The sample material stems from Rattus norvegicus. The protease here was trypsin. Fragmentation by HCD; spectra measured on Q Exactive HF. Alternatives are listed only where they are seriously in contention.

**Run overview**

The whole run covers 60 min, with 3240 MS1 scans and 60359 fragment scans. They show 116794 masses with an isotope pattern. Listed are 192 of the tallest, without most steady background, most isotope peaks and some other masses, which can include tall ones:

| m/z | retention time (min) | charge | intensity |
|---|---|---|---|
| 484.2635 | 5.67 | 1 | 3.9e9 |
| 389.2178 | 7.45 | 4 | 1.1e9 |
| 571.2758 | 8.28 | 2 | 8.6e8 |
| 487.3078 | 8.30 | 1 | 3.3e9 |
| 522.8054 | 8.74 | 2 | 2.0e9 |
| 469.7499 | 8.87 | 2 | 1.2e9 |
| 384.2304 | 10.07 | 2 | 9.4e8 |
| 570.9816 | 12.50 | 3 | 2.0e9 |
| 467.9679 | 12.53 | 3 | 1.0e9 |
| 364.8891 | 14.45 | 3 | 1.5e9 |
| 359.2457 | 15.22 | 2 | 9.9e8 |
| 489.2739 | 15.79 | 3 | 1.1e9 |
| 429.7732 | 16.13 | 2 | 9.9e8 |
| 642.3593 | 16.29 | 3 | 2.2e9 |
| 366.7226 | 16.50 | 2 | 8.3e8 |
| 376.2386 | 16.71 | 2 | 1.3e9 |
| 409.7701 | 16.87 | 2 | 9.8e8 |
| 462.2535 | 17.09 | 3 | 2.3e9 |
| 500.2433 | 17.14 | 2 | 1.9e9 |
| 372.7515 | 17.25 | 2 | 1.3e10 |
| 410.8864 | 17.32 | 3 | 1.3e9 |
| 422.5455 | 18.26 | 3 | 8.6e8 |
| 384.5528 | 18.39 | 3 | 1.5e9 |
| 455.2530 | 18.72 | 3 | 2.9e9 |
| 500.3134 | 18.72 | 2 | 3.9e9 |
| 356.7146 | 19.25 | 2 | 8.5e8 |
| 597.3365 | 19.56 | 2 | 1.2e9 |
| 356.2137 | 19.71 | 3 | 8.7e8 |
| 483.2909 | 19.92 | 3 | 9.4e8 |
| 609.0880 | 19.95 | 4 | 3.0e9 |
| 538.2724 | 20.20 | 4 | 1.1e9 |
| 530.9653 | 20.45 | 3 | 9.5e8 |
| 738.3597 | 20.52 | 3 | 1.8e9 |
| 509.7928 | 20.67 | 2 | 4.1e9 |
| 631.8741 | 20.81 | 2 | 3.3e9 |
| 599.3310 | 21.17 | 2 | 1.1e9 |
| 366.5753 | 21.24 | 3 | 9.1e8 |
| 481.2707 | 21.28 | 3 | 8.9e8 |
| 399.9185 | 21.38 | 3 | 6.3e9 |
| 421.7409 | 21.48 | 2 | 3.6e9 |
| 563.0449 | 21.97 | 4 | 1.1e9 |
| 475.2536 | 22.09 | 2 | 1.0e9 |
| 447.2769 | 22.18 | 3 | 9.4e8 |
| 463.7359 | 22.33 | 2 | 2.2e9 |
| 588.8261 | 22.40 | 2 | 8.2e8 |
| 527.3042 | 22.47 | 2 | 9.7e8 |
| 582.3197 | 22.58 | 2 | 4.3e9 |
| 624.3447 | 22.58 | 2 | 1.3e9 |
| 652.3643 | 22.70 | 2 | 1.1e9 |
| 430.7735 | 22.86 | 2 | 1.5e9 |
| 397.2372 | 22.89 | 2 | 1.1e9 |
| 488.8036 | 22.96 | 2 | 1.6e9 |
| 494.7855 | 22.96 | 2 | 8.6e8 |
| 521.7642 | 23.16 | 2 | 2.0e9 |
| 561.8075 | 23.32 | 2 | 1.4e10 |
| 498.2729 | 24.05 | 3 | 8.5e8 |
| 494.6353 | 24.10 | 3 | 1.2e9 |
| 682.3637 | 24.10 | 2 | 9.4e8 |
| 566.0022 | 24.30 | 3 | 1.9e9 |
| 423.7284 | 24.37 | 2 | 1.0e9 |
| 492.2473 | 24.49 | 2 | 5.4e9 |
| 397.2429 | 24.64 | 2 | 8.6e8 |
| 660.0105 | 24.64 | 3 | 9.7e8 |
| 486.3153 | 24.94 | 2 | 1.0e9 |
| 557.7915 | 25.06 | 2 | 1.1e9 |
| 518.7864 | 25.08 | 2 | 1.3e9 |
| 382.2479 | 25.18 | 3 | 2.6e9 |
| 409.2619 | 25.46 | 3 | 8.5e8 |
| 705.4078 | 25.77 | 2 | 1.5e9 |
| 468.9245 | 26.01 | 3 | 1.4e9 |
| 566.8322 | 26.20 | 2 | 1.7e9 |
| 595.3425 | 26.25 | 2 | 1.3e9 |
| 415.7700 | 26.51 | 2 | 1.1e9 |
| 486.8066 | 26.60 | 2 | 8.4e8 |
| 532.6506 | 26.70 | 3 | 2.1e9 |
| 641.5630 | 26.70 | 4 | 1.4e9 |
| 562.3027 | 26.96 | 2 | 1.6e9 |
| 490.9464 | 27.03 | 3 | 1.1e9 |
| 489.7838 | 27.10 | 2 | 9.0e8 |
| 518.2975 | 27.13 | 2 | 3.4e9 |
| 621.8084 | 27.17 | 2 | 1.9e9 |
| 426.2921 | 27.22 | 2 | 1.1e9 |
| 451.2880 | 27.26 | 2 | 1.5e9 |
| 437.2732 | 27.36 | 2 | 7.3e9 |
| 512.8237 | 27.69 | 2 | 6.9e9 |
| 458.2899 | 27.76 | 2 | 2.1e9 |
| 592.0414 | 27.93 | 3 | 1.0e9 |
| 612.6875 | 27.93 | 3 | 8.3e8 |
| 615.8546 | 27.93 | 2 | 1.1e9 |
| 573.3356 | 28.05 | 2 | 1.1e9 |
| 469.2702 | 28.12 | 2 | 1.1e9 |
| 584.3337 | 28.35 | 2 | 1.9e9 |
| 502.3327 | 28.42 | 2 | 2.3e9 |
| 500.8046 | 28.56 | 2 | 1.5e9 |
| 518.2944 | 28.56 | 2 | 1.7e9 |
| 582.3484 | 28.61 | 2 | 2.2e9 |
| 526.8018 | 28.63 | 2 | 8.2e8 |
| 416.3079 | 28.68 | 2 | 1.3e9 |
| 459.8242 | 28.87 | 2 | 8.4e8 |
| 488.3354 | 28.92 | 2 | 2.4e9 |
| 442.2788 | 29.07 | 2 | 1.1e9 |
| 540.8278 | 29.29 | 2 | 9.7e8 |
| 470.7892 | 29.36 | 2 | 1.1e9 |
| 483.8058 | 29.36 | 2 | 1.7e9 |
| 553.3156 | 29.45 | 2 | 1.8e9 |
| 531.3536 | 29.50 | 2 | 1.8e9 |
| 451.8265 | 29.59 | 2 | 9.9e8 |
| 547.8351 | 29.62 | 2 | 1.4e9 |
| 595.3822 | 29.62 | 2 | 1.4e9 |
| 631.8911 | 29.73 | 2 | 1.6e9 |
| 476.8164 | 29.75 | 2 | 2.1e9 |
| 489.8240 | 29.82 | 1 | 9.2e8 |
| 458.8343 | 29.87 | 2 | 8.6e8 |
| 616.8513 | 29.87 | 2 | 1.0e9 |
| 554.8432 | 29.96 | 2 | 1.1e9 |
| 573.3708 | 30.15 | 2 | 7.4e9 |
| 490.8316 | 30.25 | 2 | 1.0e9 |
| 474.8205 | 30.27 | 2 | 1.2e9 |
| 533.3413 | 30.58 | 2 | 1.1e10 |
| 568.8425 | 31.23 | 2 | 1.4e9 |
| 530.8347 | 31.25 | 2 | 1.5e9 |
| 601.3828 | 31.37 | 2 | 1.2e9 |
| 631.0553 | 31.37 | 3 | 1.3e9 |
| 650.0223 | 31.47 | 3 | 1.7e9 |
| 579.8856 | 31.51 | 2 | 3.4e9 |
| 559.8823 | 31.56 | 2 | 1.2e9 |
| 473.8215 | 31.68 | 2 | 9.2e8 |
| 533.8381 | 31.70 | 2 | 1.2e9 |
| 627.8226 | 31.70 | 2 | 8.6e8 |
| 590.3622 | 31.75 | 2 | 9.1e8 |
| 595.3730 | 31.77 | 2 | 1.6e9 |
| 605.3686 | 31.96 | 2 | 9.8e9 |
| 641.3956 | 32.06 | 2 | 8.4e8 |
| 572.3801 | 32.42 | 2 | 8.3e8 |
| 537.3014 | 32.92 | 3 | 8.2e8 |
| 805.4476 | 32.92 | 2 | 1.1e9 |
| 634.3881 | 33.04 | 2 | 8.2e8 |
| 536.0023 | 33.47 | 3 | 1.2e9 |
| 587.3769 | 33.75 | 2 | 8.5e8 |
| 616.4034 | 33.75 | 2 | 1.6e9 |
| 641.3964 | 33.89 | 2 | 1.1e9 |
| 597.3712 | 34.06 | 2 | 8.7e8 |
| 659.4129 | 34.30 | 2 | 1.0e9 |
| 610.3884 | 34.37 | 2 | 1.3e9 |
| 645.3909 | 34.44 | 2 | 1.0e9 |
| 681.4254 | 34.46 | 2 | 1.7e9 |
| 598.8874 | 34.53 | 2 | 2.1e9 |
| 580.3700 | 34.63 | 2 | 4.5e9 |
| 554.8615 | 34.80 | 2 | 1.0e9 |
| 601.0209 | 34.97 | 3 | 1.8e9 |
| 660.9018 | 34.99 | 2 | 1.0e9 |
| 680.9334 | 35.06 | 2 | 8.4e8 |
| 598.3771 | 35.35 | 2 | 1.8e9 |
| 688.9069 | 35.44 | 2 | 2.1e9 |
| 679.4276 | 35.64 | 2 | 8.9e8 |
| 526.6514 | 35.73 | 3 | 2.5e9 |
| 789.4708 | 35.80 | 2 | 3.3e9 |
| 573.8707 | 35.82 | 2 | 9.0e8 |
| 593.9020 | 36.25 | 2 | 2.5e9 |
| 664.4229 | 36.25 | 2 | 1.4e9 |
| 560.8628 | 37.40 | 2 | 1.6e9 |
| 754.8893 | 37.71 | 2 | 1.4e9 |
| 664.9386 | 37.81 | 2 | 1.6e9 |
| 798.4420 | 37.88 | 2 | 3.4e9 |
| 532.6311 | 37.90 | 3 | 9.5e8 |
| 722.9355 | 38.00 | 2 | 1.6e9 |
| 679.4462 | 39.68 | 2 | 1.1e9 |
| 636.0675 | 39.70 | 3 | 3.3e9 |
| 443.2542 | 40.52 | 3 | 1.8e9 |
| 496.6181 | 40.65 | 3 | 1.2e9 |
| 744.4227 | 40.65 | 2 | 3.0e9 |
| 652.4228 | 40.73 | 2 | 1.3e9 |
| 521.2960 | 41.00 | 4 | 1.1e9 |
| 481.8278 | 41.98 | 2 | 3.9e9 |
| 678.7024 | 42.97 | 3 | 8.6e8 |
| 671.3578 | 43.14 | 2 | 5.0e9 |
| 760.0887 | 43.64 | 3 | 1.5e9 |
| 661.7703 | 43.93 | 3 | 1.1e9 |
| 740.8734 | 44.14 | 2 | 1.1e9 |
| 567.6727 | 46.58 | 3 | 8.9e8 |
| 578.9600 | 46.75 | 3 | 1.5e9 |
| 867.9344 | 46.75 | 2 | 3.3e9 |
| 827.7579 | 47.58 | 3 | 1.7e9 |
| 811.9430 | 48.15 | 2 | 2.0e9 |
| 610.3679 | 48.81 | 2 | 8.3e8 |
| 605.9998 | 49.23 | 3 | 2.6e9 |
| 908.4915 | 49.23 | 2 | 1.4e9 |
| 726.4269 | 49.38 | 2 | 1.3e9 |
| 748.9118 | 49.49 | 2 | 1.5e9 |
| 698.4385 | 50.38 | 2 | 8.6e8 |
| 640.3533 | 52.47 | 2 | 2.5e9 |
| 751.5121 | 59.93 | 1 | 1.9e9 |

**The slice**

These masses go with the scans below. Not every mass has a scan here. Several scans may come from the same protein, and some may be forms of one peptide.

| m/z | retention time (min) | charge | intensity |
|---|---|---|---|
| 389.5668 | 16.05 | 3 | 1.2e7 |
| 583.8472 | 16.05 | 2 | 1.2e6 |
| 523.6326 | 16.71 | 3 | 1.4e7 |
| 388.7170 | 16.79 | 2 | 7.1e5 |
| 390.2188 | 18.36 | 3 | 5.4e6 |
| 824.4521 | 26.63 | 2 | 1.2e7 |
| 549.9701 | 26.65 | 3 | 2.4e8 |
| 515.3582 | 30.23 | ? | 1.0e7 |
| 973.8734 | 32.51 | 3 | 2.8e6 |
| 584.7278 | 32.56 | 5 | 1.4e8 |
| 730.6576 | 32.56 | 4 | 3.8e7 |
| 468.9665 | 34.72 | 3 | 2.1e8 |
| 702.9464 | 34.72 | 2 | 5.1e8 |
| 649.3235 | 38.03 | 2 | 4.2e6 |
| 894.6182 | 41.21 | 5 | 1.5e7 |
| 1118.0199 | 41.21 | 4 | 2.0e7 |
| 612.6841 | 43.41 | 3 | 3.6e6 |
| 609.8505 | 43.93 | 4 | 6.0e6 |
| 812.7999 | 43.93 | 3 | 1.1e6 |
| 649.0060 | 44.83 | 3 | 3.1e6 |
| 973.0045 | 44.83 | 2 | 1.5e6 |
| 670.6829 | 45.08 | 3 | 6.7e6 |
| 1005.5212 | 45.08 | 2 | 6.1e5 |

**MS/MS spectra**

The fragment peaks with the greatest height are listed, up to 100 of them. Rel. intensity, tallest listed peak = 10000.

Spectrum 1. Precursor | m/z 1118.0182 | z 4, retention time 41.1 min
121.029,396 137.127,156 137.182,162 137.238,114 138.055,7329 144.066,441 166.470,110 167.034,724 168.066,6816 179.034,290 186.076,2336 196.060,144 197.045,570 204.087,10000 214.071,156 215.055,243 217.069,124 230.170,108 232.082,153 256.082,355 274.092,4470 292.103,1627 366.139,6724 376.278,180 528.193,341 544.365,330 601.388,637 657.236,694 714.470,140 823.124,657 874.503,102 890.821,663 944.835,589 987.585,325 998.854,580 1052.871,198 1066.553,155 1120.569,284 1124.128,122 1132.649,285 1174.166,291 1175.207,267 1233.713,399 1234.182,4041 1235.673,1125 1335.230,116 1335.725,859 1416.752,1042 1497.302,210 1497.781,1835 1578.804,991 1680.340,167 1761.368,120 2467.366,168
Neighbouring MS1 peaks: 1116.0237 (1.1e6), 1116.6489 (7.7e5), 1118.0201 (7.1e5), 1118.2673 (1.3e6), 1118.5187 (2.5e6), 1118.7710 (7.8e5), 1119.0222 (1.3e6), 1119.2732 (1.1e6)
Ions assigned: 376.278 is y1 | 544.365 is y3 | 601.388 is y4 | 714.470 is y5 | 874.503 is y6 | 987.585 is y7 | 138.055 is ox HexNAc fragment | 144.066 is ox HexNAc fragment | 168.066 is ox HexNAc-2H2O | 186.076 is ox HexNAc-H2O | 204.087 is ox HexNAc | 274.092 is ox NeuAc-H2O | 292.103 is ox NeuAc | 366.139 is ox HexHexNAc | 528.193 is ox Hex2HexNAc | 657.236 is ox HexHexNAcNeuAc | 823.124 is Y1 3+ | 890.821 is Y2 3+ | 944.835 is Y3 3+ | 998.854 is Y4 3+ | 1052.871 is Y5 3+ | 1132.649 is Y0 2+ | 1234.182 is Y1 2+ | 1335.725 is Y2 2+ | 1416.752 is Y3 2+ | 1497.781 is Y4 2+ | 1578.804 is Y5 2+ | 2467.366 is Y1 | 230.170 is whole tag
Proposed sequence: [TMT6plex]-K[TMT6plex]N[Glycan:HexNAc4Hex5NeuAc2]STLC[Carbamidomethyl]DLC[Carbamidomethyl]IGPAK[TMT6plex], probable, 90%
Source protein: Serotransferrin (Tf, P12346)

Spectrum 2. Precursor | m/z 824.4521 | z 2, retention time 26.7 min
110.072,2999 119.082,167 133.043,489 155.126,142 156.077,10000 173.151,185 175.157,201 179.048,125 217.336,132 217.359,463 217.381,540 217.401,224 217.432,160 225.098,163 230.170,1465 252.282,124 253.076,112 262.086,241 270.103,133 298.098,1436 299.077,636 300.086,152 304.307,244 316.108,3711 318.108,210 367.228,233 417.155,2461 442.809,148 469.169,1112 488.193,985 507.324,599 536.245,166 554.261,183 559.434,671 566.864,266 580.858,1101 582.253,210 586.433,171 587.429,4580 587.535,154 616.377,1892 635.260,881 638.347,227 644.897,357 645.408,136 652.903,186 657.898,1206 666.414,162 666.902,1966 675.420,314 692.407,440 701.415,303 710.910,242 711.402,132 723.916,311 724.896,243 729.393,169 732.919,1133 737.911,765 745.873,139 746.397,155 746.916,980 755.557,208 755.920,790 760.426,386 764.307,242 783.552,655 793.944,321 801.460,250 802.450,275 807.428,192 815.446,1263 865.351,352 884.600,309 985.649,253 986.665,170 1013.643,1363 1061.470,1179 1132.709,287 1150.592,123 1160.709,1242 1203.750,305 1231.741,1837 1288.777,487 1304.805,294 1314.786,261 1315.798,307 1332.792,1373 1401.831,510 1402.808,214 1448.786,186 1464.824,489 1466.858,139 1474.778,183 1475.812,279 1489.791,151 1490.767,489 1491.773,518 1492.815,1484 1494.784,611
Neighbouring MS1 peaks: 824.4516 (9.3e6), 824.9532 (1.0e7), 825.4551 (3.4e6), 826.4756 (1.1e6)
Ions assigned: 156.077 is y1 | 316.108 is y2 | 417.155 is y3 | 488.193 is y4 | 635.260 is y5 | 764.307 is y6 | 865.351 is y7 | 1061.470 is y9 | 587.429 is b1 | 783.552 is b3 | 884.600 is b4 | 1013.643 is b5 | 507.324 is b5 2+ | 1160.709 is b6 | 580.858 is b6 2+ | 1231.741 is b7 | 616.377 is b7 2+ | 1332.792 is b8 | 666.902 is b8 2+ | 1492.815 is b9 | 746.916 is b9 2+ | 298.098 is y2-H2O | 1314.786 is b8-H2O | 657.898 is b8-H2O 2+ | 737.911 is b9-H2O 2+ | 559.434 is a1 | 755.557 is a3 | 985.649 is a5 | 1132.709 is a6 | 1203.750 is a7 | 1304.805 is a8 | 1464.824 is a9 | 815.446 is p-H2O 2+ | 262.086 is int(TC[Carbamidomethyl]) | 110.072 is imm. H | 133.043 is imm. C(cam) | 230.170 is whole tag | 1315.798 is b8-H2O M+1
Proposed sequence: [TMT6plex]-K[TMT6plex]PVTEFATC[Carbamidomethyl]H, secure, 99%
Source protein: Serotransferrin (Tf, P12346)

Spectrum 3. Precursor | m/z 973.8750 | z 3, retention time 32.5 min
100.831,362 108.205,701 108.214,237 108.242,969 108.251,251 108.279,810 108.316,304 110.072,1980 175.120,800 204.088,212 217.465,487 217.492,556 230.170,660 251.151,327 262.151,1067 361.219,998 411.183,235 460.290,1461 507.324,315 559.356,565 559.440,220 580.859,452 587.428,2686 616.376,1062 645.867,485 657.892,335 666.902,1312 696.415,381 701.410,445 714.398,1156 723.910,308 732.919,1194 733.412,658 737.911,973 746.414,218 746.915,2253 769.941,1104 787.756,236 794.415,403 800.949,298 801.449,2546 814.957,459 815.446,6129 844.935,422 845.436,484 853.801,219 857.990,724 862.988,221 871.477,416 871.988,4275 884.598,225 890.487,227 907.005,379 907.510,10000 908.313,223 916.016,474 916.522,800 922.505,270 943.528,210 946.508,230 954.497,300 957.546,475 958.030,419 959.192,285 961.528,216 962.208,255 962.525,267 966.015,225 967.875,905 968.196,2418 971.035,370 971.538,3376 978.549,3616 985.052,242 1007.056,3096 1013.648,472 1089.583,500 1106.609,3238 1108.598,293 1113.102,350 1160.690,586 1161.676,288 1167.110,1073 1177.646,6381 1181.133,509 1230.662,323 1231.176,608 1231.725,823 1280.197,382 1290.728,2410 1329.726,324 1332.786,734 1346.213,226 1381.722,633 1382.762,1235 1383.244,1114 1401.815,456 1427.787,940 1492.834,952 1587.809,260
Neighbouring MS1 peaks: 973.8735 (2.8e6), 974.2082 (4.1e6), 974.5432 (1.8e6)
Compared with scan 2, this peptide measures about 1271.71 Da heavier. Shared peaks include scan 2's b5, b5 2+, b6 2+, b7 2+, b8, b8 2+, b9 and b9 2+. Moved by the same mass: scan 2's y1 to 1427.787 (y13 here), y2 to 1587.809 (y14 here).
Ions assigned: 175.120 is y1 | 262.151 is y2 | 361.219 is y3 | 460.290 is y4 | 559.356 is y5 | 696.415 is y6 | 907.510 is y8 | 978.549 is y9 | 1106.609 is y10 | 1177.646 is y11 | 1290.728 is y12 | 645.867 is y12 2+ | 1427.787 is y13 | 714.398 is y13 2+ | 1587.809 is y14 | 794.415 is y14 2+ | 844.935 is y15 2+ | 587.428 is b1 | 884.598 is b4 | 1013.648 is b5 | 507.324 is b5 2+ | 580.859 is b6 2+ | 616.376 is b7 2+ | 1332.786 is b8 | 666.902 is b8 2+ | 1492.834 is b9 | 746.915 is b9 2+ | 815.446 is b10 2+ | 871.988 is b11 2+ | 971.538 is b13 2+ | 1007.056 is b14 2+ | 1181.133 is b17 2+ | 1230.662 is b18 2+ | 1280.197 is b19 2+ | 1329.726 is b20 2+ | 890.487 is y8-NH3 | 961.528 is y9-NH3 | 1089.583 is y10-NH3 | 657.892 is b8-H2O 2+ | 737.911 is b9-H2O 2+ | 862.988 is b11-H2O 2+ | 962.525 is b13-H2O 2+ | 559.440 is a1 | 967.875 is p-H2O 3+ | 968.196 is p-NH3 3+ | 251.151 is int(HL) | 411.183 is int(C[Carbamidomethyl]HL) | 110.072 is imm. H | 230.170 is whole tag | 845.436 is y15 2+ M+1
Proposed sequence: [TMT6plex]-K[TMT6plex]PVTEFATC[Carbamidomethyl]HLAQAPNHVVVSR, secure, 99%
Source protein: Serotransferrin (Tf, P12346)

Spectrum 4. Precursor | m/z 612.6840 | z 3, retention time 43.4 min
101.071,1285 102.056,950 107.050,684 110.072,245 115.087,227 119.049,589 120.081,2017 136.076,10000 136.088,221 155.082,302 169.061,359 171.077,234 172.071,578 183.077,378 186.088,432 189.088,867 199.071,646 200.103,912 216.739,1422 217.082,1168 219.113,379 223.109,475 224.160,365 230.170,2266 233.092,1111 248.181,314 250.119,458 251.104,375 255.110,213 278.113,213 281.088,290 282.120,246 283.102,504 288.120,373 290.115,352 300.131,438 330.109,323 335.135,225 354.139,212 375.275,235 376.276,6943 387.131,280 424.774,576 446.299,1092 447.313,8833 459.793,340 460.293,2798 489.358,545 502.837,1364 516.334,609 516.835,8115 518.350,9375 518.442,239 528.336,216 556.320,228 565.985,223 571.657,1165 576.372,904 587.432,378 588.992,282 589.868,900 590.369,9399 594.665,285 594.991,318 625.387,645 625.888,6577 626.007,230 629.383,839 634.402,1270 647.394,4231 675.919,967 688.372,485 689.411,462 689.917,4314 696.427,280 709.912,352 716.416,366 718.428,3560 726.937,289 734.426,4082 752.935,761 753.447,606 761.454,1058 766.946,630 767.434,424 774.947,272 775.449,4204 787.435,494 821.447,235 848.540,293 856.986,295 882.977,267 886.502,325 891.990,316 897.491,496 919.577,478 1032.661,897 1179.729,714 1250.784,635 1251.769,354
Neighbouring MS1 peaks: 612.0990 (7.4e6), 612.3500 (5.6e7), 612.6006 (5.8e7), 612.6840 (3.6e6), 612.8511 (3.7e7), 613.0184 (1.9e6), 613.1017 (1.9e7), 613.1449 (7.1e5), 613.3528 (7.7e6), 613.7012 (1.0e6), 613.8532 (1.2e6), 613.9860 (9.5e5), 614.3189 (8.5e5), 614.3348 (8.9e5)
Ions assigned: -
Proposed sequence: no confident match
Several fragments fit a peptide of similar m/z: [TMT6plex]-K[TMT6plex]FNALFAQGNYSEAAK[TMT6plex] (4+), giving 376.276 is y1 | 447.313 is y2 | 518.350 is y3 | 647.394 is y4 | 734.426 is y5 | 848.540 is b3 | 897.491 is y6 | 919.577 is b4 | 1032.661 is b5 | 1179.729 is b6

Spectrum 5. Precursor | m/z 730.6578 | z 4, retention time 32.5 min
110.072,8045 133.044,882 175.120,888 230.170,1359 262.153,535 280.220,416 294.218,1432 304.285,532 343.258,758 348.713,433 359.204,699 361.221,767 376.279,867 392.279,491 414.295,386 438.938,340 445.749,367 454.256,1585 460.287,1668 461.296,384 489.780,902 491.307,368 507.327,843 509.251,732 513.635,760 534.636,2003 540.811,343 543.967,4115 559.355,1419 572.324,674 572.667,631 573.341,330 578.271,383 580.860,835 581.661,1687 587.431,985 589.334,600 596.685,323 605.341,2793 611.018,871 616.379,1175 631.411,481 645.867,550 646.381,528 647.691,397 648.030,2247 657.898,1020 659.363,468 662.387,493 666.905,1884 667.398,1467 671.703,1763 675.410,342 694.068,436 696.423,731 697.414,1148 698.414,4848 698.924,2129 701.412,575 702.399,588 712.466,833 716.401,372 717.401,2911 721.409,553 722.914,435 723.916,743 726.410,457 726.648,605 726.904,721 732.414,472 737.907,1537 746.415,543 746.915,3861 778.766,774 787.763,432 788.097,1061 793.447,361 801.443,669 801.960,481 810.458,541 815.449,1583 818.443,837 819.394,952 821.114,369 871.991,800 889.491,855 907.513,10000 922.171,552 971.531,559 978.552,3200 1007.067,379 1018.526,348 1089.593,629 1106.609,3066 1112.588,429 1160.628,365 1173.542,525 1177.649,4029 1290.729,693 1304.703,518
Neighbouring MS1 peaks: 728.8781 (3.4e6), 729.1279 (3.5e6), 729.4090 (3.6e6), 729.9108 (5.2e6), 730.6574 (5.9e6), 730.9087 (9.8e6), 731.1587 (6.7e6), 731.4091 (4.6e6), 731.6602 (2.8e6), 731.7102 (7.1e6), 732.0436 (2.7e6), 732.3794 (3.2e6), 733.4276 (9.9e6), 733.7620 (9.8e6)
The same neutral mass as scan 3, at another charge and at about the same time. Shared peaks include that scan's y5, y6, y8, y9, y10, y11, y12 and y12 2+.
Ions assigned: 175.120 is y1 | 262.153 is y2 | 361.221 is y3 | 460.287 is y4 | 559.355 is y5 | 696.423 is y6 | 348.713 is y6 2+ | 810.458 is y7 | 907.513 is y8 | 454.256 is y8 2+ | 978.552 is y9 | 489.780 is y9 2+ | 1106.609 is y10 | 1177.649 is y11 | 589.334 is y11 2+ | 1290.729 is y12 | 645.867 is y12 2+ | 1018.526 is y18 2+ | 587.431 is b1 | 294.218 is b1 2+ | 392.279 is b3 2+ | 507.327 is b5 2+ | 580.860 is b6 2+ | 616.379 is b7 2+ | 666.905 is b8 2+ | 746.915 is b9 2+ | 815.449 is b10 2+ | 543.967 is b10 3+ | 871.991 is b11 2+ | 581.661 is b11 3+ | 605.341 is b12 3+ | 971.531 is b13 2+ | 648.030 is b13 3+ | 1007.067 is b14 2+ | 671.703 is b14 3+ | 1112.588 is b16 2+ | 787.763 is b17 3+ | 889.491 is y8-H2O | 445.749 is y8-NH3 2+ | 1089.593 is y10-NH3 | 1160.628 is y11-NH3 | 657.898 is b8-H2O 2+ | 737.907 is b9-H2O 2+ | 726.410 is p-NH3 4+ | 110.072 is imm. H | 133.044 is imm. C(cam) | 230.170 is whole tag | 788.097 is b17 3+ M+1
Proposed sequence: [TMT6plex]-K[TMT6plex]PVTEFATC[Carbamidomethyl]HLAQAPNHVVVSR, secure, 99%
Source protein: Serotransferrin (Tf, P12346)

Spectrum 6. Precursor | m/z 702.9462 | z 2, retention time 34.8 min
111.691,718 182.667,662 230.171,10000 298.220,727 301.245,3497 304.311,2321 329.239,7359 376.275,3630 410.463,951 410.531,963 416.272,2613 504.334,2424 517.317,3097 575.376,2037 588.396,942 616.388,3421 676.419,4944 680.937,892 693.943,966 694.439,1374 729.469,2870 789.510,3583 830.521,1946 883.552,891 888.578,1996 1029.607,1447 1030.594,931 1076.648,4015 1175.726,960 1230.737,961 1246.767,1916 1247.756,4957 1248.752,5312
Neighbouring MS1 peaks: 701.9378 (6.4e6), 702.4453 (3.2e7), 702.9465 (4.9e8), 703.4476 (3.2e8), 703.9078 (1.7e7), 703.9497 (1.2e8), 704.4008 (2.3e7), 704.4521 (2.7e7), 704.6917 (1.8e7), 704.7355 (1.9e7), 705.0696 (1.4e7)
Ions assigned: 376.275 is y1 | 504.334 is y2 | 575.376 is y3 | 676.419 is y4 | 789.510 is y5 | 888.578 is y6 | 1076.648 is y8 | 329.239 is b1 | 416.272 is b2 | 517.317 is b3 | 616.388 is b4 | 729.469 is b5 | 830.521 is b6 | 1029.607 is b8 | 883.552 is b7-H2O | 301.245 is a1 | 588.396 is a4 | 693.943 is p-H2O 2+ | 694.439 is p-NH3 2+ | 230.171 is whole tag
Proposed sequence: [TMT6plex]-VSTVLTAQK[TMT6plex], secure, 99%
Source protein: Serotransferrin (Tf, P12346)

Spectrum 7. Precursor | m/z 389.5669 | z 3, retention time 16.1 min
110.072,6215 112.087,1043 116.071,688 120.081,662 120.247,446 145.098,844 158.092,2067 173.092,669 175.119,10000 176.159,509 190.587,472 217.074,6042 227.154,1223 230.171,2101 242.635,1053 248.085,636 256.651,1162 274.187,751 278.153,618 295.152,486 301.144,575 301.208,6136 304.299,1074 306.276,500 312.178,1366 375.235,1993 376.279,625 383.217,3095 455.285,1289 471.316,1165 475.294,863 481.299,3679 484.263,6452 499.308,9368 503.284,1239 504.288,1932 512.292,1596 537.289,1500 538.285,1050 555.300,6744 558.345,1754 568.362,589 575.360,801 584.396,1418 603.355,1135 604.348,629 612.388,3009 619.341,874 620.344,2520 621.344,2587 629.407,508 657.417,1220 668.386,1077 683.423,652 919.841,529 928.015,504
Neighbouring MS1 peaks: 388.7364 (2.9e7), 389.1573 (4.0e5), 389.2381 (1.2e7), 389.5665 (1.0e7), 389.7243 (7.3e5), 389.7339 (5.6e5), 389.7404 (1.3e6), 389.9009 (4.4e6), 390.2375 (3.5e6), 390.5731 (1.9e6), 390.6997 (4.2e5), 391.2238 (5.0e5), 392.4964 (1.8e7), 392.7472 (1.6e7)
Ions assigned: 175.119 is y1 | 312.178 is y2 | 383.217 is y3 | 484.263 is y4 | 242.635 is y4 2+ | 555.300 is y5 | 278.153 is y5 2+ | 668.386 is y6 | 301.208 is b1 | 499.308 is b3 | 612.388 is b4 | 683.423 is b5 | 158.092 is y1-NH3 | 295.152 is y2-NH3 | 537.289 is y5-H2O | 481.299 is b3-H2O | 471.316 is a3 | 584.396 is a4 | 145.098 is int(AT-CO) | 173.092 is int(AT) | 110.072 is imm. H | 112.087 is imm. R-NH3 | 230.171 is whole tag
Proposed sequence: [TMT6plex]-APTLATAHR, secure, 99%
Source protein: Large neutral amino acids transporter small subunit 4 (Slc43a2, A0A8I6AUR9)
Probable second peptide in the scan: [TMT6plex]-AISGVHTVR (3+), giving 274.187 is y2 | 375.235 is y3 | 512.292 is y4 | 558.345 is b4 | 657.417 is b5

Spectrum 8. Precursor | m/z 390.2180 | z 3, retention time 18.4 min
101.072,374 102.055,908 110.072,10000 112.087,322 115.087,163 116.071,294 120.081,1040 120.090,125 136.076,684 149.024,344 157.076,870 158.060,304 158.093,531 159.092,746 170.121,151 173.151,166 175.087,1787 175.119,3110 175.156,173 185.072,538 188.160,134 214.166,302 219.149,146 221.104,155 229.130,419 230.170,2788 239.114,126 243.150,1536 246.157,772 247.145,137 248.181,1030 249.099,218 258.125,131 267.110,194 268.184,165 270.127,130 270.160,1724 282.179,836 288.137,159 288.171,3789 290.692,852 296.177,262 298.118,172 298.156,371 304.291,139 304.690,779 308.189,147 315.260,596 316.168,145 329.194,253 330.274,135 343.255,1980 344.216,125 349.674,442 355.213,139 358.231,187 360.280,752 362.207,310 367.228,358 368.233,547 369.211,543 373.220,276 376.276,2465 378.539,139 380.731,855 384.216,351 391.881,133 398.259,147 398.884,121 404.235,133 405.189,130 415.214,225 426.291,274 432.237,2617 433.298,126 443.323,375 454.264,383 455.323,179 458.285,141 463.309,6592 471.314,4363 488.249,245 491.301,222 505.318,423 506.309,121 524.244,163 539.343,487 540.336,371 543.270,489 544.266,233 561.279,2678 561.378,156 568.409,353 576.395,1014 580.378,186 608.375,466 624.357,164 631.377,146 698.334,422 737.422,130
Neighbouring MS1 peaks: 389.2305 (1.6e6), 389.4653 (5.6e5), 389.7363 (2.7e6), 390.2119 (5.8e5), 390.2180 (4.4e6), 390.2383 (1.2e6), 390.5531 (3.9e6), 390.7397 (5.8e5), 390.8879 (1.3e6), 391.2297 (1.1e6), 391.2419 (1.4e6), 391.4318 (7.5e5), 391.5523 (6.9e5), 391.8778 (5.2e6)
Ions assigned: 175.119 is y1 | 246.157 is y2 | 432.237 is y3 | 561.279 is y4 | 698.334 is y5 | 349.674 is y5 2+ | 343.255 is b1 | 471.314 is b2 | 608.375 is b3 | 304.690 is b3 2+ | 737.422 is b4 | 369.211 is b4 2+ | 158.093 is y1-NH3 | 229.130 is y2-NH3 | 415.214 is y3-NH3 | 543.270 is y4-H2O | 405.189 is y6-NH3 2+ | 296.177 is b3-NH3 2+ | 315.260 is a1 | 443.323 is a2 | 580.378 is a3 | 384.216 is p-H2O 3+ | 239.114 is int(HE-CO) | 249.099 is int(HE-H2O) | 258.125 is int(WA) | 267.110 is int(HE) | 101.072 is imm. Q | 102.055 is imm. E | 110.072 is imm. H | 112.087 is imm. R-NH3 | 159.092 is imm. W | 230.170 is whole tag
Proposed sequence: [TMT6plex]-IQHEWAR, probable, 85%; alternatively [TMT6plex]-LQHEWAR, outside chance, 10%
Source protein: Striatin-3 (Strn3, P58405) (or a close relative)

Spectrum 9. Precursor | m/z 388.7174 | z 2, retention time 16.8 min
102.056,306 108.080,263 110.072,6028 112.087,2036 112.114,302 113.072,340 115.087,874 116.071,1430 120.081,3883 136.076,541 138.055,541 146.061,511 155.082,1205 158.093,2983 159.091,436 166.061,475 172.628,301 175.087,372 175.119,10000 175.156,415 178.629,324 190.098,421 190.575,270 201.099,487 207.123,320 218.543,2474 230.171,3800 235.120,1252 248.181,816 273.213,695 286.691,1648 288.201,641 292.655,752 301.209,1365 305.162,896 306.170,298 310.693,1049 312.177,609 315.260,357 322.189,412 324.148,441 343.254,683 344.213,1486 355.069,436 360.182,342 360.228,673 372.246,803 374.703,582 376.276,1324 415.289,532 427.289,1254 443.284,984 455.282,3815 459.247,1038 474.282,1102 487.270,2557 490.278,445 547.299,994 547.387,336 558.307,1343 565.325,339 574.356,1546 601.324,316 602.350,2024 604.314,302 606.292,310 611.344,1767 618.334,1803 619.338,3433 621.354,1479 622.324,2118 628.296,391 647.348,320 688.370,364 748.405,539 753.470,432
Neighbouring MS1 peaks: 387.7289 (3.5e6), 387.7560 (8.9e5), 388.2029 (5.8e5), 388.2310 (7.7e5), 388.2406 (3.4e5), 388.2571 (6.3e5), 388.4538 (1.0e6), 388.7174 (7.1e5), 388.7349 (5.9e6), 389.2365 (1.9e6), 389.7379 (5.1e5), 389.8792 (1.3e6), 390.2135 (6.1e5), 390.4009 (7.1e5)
Ions assigned: -
Proposed sequence: unknown
Several fragments fit a peptide of similar m/z: [TMT6plex]-AADAM[Oxidation]PHHWIR (4+), giving 175.119 is y1 | 288.201 is y2 | 372.246 is b2 | 474.282 is y3 | 487.270 is b3 | 558.307 is b4 | 611.344 is y4 | 748.405 is y5

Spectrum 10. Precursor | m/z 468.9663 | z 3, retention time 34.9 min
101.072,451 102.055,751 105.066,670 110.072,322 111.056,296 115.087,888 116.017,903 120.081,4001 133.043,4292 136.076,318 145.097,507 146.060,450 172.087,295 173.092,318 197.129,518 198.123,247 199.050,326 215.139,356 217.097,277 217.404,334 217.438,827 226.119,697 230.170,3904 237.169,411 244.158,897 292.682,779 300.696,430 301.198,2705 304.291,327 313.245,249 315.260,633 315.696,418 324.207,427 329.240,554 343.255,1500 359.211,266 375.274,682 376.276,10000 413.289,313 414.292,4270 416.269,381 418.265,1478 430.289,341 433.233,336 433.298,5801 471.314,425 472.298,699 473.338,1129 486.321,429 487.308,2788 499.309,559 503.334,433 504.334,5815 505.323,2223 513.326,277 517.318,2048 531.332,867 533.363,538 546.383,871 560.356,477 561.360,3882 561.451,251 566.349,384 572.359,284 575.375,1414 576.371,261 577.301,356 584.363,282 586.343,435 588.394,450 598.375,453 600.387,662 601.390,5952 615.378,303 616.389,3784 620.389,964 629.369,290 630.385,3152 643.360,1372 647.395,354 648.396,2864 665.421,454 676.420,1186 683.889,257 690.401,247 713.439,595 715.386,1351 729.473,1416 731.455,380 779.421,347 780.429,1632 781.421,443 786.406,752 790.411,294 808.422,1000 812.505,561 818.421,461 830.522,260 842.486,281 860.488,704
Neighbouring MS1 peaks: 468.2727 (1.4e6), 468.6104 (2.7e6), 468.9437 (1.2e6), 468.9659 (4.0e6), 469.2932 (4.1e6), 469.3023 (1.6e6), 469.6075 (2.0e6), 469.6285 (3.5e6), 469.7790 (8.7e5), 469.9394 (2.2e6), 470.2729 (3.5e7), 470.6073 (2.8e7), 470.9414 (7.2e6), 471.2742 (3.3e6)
The same neutral mass as scan 6, in a different charge state and at about the same time. The peaks in common include that scan's b3, b4, b5, b6, y1, y2, y3 and y4.
Ions assigned: 376.276 is y1 | 504.334 is y2 | 575.375 is y3 | 676.420 is y4 | 329.240 is b1 | 416.269 is b2 | 517.318 is b3 | 616.389 is b4 | 729.473 is b5 | 830.522 is b6 | 486.321 is y2-H2O | 487.308 is y2-NH3 | 244.158 is y2-NH3 2+ | 499.309 is b3-H2O | 598.375 is b4-H2O | 812.505 is b6-H2O | 588.394 is a4 | 101.072 is imm. Q | 230.170 is whole tag
Proposed sequence: [TMT6plex]-VSTVLTAQK[TMT6plex], secure, 99%
Source protein: Serotransferrin (Tf, P12346)

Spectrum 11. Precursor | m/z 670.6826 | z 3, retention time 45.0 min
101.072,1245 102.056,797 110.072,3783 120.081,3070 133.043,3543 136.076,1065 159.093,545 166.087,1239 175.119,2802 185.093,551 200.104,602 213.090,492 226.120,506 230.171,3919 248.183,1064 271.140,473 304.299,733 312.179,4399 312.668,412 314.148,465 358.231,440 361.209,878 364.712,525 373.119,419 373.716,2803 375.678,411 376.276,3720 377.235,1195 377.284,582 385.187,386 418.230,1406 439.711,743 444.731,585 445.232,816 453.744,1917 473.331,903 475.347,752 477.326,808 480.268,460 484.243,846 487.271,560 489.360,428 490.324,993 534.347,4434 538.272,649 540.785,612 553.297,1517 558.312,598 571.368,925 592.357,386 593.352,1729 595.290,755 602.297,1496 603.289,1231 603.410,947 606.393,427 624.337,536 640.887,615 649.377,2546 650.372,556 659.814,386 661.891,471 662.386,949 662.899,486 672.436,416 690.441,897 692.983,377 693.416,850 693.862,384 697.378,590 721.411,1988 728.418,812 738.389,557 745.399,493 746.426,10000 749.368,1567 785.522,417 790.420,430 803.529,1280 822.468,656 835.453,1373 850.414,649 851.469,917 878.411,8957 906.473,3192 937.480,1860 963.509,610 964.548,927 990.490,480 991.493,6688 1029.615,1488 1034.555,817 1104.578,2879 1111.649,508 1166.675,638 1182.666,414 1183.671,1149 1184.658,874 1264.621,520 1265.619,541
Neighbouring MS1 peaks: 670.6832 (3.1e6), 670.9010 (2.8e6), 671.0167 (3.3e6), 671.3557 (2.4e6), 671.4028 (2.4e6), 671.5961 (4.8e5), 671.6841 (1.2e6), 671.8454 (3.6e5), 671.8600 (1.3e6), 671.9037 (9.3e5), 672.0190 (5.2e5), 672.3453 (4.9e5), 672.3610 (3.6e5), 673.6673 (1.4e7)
Ions assigned: 376.276 is y1 | 477.326 is y2 | 534.347 is y3 | 649.377 is y4 | 746.426 is y5 | 373.716 is y5 2+ | 358.231 is b1 | 487.271 is b2 | 602.297 is b3 | 749.368 is b4 | 878.411 is b5 | 991.493 is b6 | 1104.578 is b7 | 1264.621 is b8 | 728.418 is y5-H2O | 364.712 is y5-H2O 2+ | 444.731 is y6-H2O 2+ | 850.414 is a5 | 373.119 is int(C[Carbamidomethyl]PD) | 101.072 is imm. Q | 102.056 is imm. E | 120.081 is imm. F | 133.043 is imm. C(cam) | 230.171 is whole tag | 1265.619 is b8 M+1
Proposed sequence: [TMT6plex]-QEDFQ[Deamidated]LLC[Carbamidomethyl]PDGTK[TMT6plex], secure, 99%
Source protein: Serotransferrin (Tf, P12346)

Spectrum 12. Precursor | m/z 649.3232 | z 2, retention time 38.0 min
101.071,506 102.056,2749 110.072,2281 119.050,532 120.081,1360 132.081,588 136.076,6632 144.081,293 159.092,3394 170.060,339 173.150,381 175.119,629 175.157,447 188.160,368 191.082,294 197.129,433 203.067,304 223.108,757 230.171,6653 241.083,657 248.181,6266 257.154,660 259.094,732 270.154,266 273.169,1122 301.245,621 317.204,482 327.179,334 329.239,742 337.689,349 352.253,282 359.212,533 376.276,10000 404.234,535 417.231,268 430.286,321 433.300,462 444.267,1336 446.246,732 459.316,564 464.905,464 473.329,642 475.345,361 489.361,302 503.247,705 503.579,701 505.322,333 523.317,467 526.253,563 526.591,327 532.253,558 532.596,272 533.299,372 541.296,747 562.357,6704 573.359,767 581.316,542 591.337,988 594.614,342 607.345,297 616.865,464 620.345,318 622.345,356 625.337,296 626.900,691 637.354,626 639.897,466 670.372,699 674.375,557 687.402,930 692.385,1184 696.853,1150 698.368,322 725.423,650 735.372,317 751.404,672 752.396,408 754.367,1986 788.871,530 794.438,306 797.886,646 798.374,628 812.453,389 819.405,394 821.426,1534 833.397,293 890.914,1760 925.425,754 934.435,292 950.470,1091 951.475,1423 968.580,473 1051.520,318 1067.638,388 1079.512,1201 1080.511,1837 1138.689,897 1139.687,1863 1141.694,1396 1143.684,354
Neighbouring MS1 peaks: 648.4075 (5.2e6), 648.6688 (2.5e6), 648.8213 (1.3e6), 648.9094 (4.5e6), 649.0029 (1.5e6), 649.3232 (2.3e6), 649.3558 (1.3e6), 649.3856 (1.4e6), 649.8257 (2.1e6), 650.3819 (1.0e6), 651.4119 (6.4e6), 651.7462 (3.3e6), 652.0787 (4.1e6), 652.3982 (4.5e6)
Ions assigned: 329.239 is b1 | 444.267 is b2 | 591.337 is b3 | 692.385 is b4 | 821.426 is b5 | 950.470 is b6 | 1079.512 is b7 | 674.375 is b4-H2O | 301.245 is a1 | 1051.520 is a7 | 102.056 is imm. E | 120.081 is imm. F | 230.171 is whole tag
Proposed sequence: [TMT6plex]-VDFTEEEIS, favoured, 70%
Source protein: IQ motif containing GTPase activating protein 2 (Iqgap2, A0A8I6AM38), if the peptide is right

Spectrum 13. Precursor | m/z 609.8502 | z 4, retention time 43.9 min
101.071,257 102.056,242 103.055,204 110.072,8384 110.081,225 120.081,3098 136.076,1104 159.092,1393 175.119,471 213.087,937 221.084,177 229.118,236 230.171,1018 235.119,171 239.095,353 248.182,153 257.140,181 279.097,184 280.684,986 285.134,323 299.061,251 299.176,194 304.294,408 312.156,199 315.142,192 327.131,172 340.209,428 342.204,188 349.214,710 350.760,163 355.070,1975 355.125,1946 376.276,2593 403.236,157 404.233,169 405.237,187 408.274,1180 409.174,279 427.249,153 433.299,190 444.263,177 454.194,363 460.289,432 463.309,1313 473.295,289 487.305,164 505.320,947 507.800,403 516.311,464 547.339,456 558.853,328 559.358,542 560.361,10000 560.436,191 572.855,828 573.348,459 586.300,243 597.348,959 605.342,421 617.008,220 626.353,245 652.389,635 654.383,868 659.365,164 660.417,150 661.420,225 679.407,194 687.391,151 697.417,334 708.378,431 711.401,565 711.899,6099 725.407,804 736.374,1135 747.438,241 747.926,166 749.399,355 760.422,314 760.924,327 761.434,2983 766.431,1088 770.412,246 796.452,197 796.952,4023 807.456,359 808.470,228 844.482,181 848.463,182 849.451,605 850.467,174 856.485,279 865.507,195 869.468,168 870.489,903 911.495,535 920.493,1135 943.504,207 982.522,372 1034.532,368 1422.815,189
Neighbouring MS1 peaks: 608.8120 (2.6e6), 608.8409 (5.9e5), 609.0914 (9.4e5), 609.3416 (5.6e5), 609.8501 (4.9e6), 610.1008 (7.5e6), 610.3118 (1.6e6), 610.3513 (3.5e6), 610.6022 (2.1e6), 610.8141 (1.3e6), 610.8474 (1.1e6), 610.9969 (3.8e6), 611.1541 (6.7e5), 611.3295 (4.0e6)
Ions assigned: 376.276 is y1 | 463.309 is y2 | 560.361 is y3 | 280.684 is y3 2+ | 697.417 is y4 | 349.214 is y4 2+ | 844.482 is y5 | 507.800 is y7 2+ | 350.760 is b2 2+ | 408.274 is b3 2+ | 516.311 is b5 2+ | 572.855 is b6 2+ | 654.383 is b7 2+ | 711.899 is b8 2+ | 761.434 is b9 2+ | 796.952 is b10 2+ | 870.489 is b11 2+ | 679.407 is y4-H2O | 340.209 is y4-H2O 2+ | 605.342 is p-H2O 4+ | 229.118 is int(LD) | 235.119 is int(HP) | 257.140 is int(FH-CO) | 279.097 is int(YD) | 285.134 is int(FH) | 102.056 is imm. E | 110.072 is imm. H | 120.081 is imm. F | 136.076 is imm. Y | 230.171 is whole tag
Proposed sequence: [TMT6plex]-K[TMT6plex]LDESIYDVAFHPSK[TMT6plex], secure, 99%
Source protein: Striatin-3 (Strn3, P58405)

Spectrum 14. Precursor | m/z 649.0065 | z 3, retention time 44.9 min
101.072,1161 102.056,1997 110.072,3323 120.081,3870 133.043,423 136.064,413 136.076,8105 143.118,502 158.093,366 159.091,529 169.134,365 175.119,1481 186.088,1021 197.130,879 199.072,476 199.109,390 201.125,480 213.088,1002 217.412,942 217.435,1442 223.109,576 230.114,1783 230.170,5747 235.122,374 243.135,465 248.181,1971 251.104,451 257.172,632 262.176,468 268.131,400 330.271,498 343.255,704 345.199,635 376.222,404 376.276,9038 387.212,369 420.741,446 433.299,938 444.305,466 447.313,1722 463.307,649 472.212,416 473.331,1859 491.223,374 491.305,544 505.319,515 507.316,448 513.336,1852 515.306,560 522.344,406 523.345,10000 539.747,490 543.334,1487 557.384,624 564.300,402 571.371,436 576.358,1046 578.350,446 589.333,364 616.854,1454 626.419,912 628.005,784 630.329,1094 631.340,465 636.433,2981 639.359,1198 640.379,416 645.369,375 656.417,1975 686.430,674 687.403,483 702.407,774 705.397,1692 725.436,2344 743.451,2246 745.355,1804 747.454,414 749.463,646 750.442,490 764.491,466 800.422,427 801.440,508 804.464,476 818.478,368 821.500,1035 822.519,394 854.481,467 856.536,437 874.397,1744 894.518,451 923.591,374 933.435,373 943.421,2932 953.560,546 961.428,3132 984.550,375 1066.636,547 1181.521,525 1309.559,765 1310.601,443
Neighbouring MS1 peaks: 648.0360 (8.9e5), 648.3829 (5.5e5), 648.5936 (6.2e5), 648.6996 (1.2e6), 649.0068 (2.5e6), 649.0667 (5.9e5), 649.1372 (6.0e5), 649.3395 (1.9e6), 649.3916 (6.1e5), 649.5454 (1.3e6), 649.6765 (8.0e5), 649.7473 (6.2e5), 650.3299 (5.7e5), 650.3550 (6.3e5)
Ions assigned: 376.276 is y1 | 523.345 is y2 | 262.176 is y2 2+ | 636.433 is y3 | 764.491 is y4 | 821.500 is y5 | 345.199 is b1 | 515.306 is b3 | 630.329 is b4 | 745.355 is b5 | 874.397 is b6 | 961.428 is b7 | 1181.521 is b9 | 1309.559 is b10 | 747.454 is y4-NH3 | 943.421 is b7-H2O | 933.435 is a7 | 158.093 is int(GQ-CO) | 186.088 is int(GQ) | 223.109 is int(SY-CO) | 251.104 is int(SY) | 101.072 is imm. Q | 102.056 is imm. E | 120.081 is imm. F | 136.076 is imm. Y | 230.170 is whole tag
Proposed sequence: [TMT6plex]-DGIDDESYGQIFK[TMT6plex], secure, 99%
Source protein: histone deacetylase (Hdac2, B1WBY8)

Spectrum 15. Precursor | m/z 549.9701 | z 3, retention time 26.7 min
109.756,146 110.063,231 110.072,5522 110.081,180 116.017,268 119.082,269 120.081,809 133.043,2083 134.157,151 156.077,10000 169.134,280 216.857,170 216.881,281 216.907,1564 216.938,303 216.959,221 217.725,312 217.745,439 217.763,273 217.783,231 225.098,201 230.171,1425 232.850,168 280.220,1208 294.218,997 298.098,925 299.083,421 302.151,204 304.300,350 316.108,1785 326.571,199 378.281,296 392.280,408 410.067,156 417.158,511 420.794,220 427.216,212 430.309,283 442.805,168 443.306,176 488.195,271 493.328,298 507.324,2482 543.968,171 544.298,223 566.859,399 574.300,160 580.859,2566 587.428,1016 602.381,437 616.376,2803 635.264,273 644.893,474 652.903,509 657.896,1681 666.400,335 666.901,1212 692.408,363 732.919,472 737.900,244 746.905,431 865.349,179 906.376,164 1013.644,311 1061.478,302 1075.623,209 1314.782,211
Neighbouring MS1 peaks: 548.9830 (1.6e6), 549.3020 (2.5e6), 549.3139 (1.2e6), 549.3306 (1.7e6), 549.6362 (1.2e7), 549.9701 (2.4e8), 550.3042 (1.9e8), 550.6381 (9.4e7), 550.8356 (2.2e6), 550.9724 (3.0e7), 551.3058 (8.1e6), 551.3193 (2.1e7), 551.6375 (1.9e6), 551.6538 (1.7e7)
Same neutral mass as scan 2, at another charge and at about the same time. The peaks in common include scan 2's b8 2+, y1, y2, y3, y4, y5, y7 and y9.
Ions assigned: 156.077 is y1 | 316.108 is y2 | 417.158 is y3 | 488.195 is y4 | 635.264 is y5 | 865.349 is y7 | 1061.478 is y9 | 587.428 is b1 | 294.218 is b1 2+ | 392.280 is b3 2+ | 442.805 is b4 2+ | 1013.644 is b5 | 507.324 is b5 2+ | 580.859 is b6 2+ | 616.376 is b7 2+ | 666.901 is b8 2+ | 298.098 is y2-H2O | 1314.782 is b8-H2O | 657.896 is b8-H2O 2+ | 543.968 is p-H2O 3+ | 544.298 is p-NH3 3+ | 110.072 is imm. H | 120.081 is imm. F | 133.043 is imm. C(cam) | 230.171 is whole tag | 443.306 is b4 2+ M+1
Proposed sequence: [TMT6plex]-K[TMT6plex]PVTEFATC[Carbamidomethyl]H, secure, 99%
Source protein: Serotransferrin (Tf, P12346)

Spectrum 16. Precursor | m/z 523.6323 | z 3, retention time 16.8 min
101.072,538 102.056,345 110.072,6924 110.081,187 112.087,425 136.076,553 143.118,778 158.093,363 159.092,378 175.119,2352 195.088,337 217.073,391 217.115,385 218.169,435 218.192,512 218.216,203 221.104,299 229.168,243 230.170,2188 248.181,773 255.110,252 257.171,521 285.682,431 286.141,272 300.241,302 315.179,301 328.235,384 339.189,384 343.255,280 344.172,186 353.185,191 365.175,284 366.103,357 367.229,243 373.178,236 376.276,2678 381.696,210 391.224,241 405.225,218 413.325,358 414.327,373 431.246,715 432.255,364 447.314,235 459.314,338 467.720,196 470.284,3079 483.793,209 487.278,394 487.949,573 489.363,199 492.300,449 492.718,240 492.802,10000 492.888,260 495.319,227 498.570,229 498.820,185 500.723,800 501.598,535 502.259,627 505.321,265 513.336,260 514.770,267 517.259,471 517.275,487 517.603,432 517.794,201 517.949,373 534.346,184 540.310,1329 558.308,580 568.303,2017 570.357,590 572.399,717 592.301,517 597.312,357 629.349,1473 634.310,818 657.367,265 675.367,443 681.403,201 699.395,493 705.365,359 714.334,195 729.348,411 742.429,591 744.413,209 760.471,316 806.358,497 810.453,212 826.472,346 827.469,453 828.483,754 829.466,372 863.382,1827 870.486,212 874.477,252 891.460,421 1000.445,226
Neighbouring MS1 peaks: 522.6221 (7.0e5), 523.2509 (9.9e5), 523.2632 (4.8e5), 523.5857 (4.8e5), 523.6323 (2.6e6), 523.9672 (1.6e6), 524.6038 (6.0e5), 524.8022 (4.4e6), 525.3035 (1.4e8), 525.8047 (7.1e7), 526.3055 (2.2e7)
Ions assigned: 376.276 is y1 | 513.336 is y2 | 257.171 is y2 2+ | 570.357 is y3 | 285.682 is y3 2+ | 699.395 is y4 | 827.469 is y5 | 487.278 is b2 | 558.308 is b3 | 629.349 is b4 | 742.429 is b5 | 870.486 is b6 | 597.312 is b9 2+ | 405.225 is y5-H2O 2+ | 517.949 is p-NH3 3+ | 101.072 is imm. Q | 102.056 is imm. E | 110.072 is imm. H | 230.170 is whole tag
Proposed sequence: [TMT6plex]-EQAALQEGHK[TMT6plex], secure, 99%
Source protein: Large neutral amino acids transporter small subunit 4 (Slc43a2, A0A8I6AUR9)

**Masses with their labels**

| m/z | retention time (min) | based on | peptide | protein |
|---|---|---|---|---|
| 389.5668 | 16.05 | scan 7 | [TMT6plex]-APTLATAHR | Slc43a2 |
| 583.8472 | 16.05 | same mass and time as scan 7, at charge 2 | [TMT6plex]-APTLATAHR | Slc43a2 |
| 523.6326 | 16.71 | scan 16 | [TMT6plex]-EQAALQEGHK[TMT6plex] | Slc43a2 |
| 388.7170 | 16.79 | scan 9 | unknown | - |
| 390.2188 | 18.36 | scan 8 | [TMT6plex]-IQHEWAR | Strn3 (or a close relative) |
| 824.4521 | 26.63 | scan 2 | [TMT6plex]-K[TMT6plex]PVTEFATC[Carbamidomethyl]H | Tf |
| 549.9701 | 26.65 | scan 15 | [TMT6plex]-K[TMT6plex]PVTEFATC[Carbamidomethyl]H | Tf |
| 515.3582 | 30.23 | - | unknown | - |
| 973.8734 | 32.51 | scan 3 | [TMT6plex]-K[TMT6plex]PVTEFATC[Carbamidomethyl]HLAQAPNHVVVSR | Tf |
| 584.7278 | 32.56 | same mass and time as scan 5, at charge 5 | [TMT6plex]-K[TMT6plex]PVTEFATC[Carbamidomethyl]HLAQAPNHVVVSR | Tf |
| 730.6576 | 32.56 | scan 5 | [TMT6plex]-K[TMT6plex]PVTEFATC[Carbamidomethyl]HLAQAPNHVVVSR | Tf |
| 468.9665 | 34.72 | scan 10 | [TMT6plex]-VSTVLTAQK[TMT6plex] | Tf |
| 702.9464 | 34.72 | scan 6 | [TMT6plex]-VSTVLTAQK[TMT6plex] | Tf |
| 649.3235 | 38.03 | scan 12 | [TMT6plex]-VDFTEEEIS (uncertain) | Iqgap2, if the peptide is right |
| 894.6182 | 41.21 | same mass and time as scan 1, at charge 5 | [TMT6plex]-K[TMT6plex]N[Glycan:HexNAc4Hex5NeuAc2]STLC[Carbamidomethyl]DLC[Carbamidomethyl]IGPAK[TMT6plex] | Tf |
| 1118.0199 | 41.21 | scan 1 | [TMT6plex]-K[TMT6plex]N[Glycan:HexNAc4Hex5NeuAc2]STLC[Carbamidomethyl]DLC[Carbamidomethyl]IGPAK[TMT6plex] | Tf |
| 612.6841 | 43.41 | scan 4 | unknown | - |
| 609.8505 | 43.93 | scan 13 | [TMT6plex]-K[TMT6plex]LDESIYDVAFHPSK[TMT6plex] | Strn3 |
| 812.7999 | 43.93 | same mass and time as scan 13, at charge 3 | [TMT6plex]-K[TMT6plex]LDESIYDVAFHPSK[TMT6plex] | Strn3 |
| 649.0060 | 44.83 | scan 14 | [TMT6plex]-DGIDDESYGQIFK[TMT6plex] | Hdac2 |
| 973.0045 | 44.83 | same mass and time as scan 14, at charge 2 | [TMT6plex]-DGIDDESYGQIFK[TMT6plex] | Hdac2 |
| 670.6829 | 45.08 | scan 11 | [TMT6plex]-QEDFQ[Deamidated]LLC[Carbamidomethyl]PDGTK[TMT6plex] | Tf |
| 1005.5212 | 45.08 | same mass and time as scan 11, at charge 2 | [TMT6plex]-QEDFQ[Deamidated]LLC[Carbamidomethyl]PDGTK[TMT6plex] | Tf |

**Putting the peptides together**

- Scans 1, 2, 3, 5, 6, 10, 11 and 15: 5 peptides of Serotransferrin (Tf, P12346). These scans cover residues 511-524, 575-609 and 616-624 of its 698 residues.
- Scans 7 and 16: 2 peptides of Large neutral amino acids transporter small subunit 4 (Slc43a2, A0A8I6AUR9). These scans cover residues 2-10 and 284-293 of its 572 residues.
- Scans 8 and 13: 2 peptides of Striatin-3 (Strn3, P58405). These scans cover residues 71-77 and 764-778 of its 794 residues. 1 of the peptides could also come from a close relative.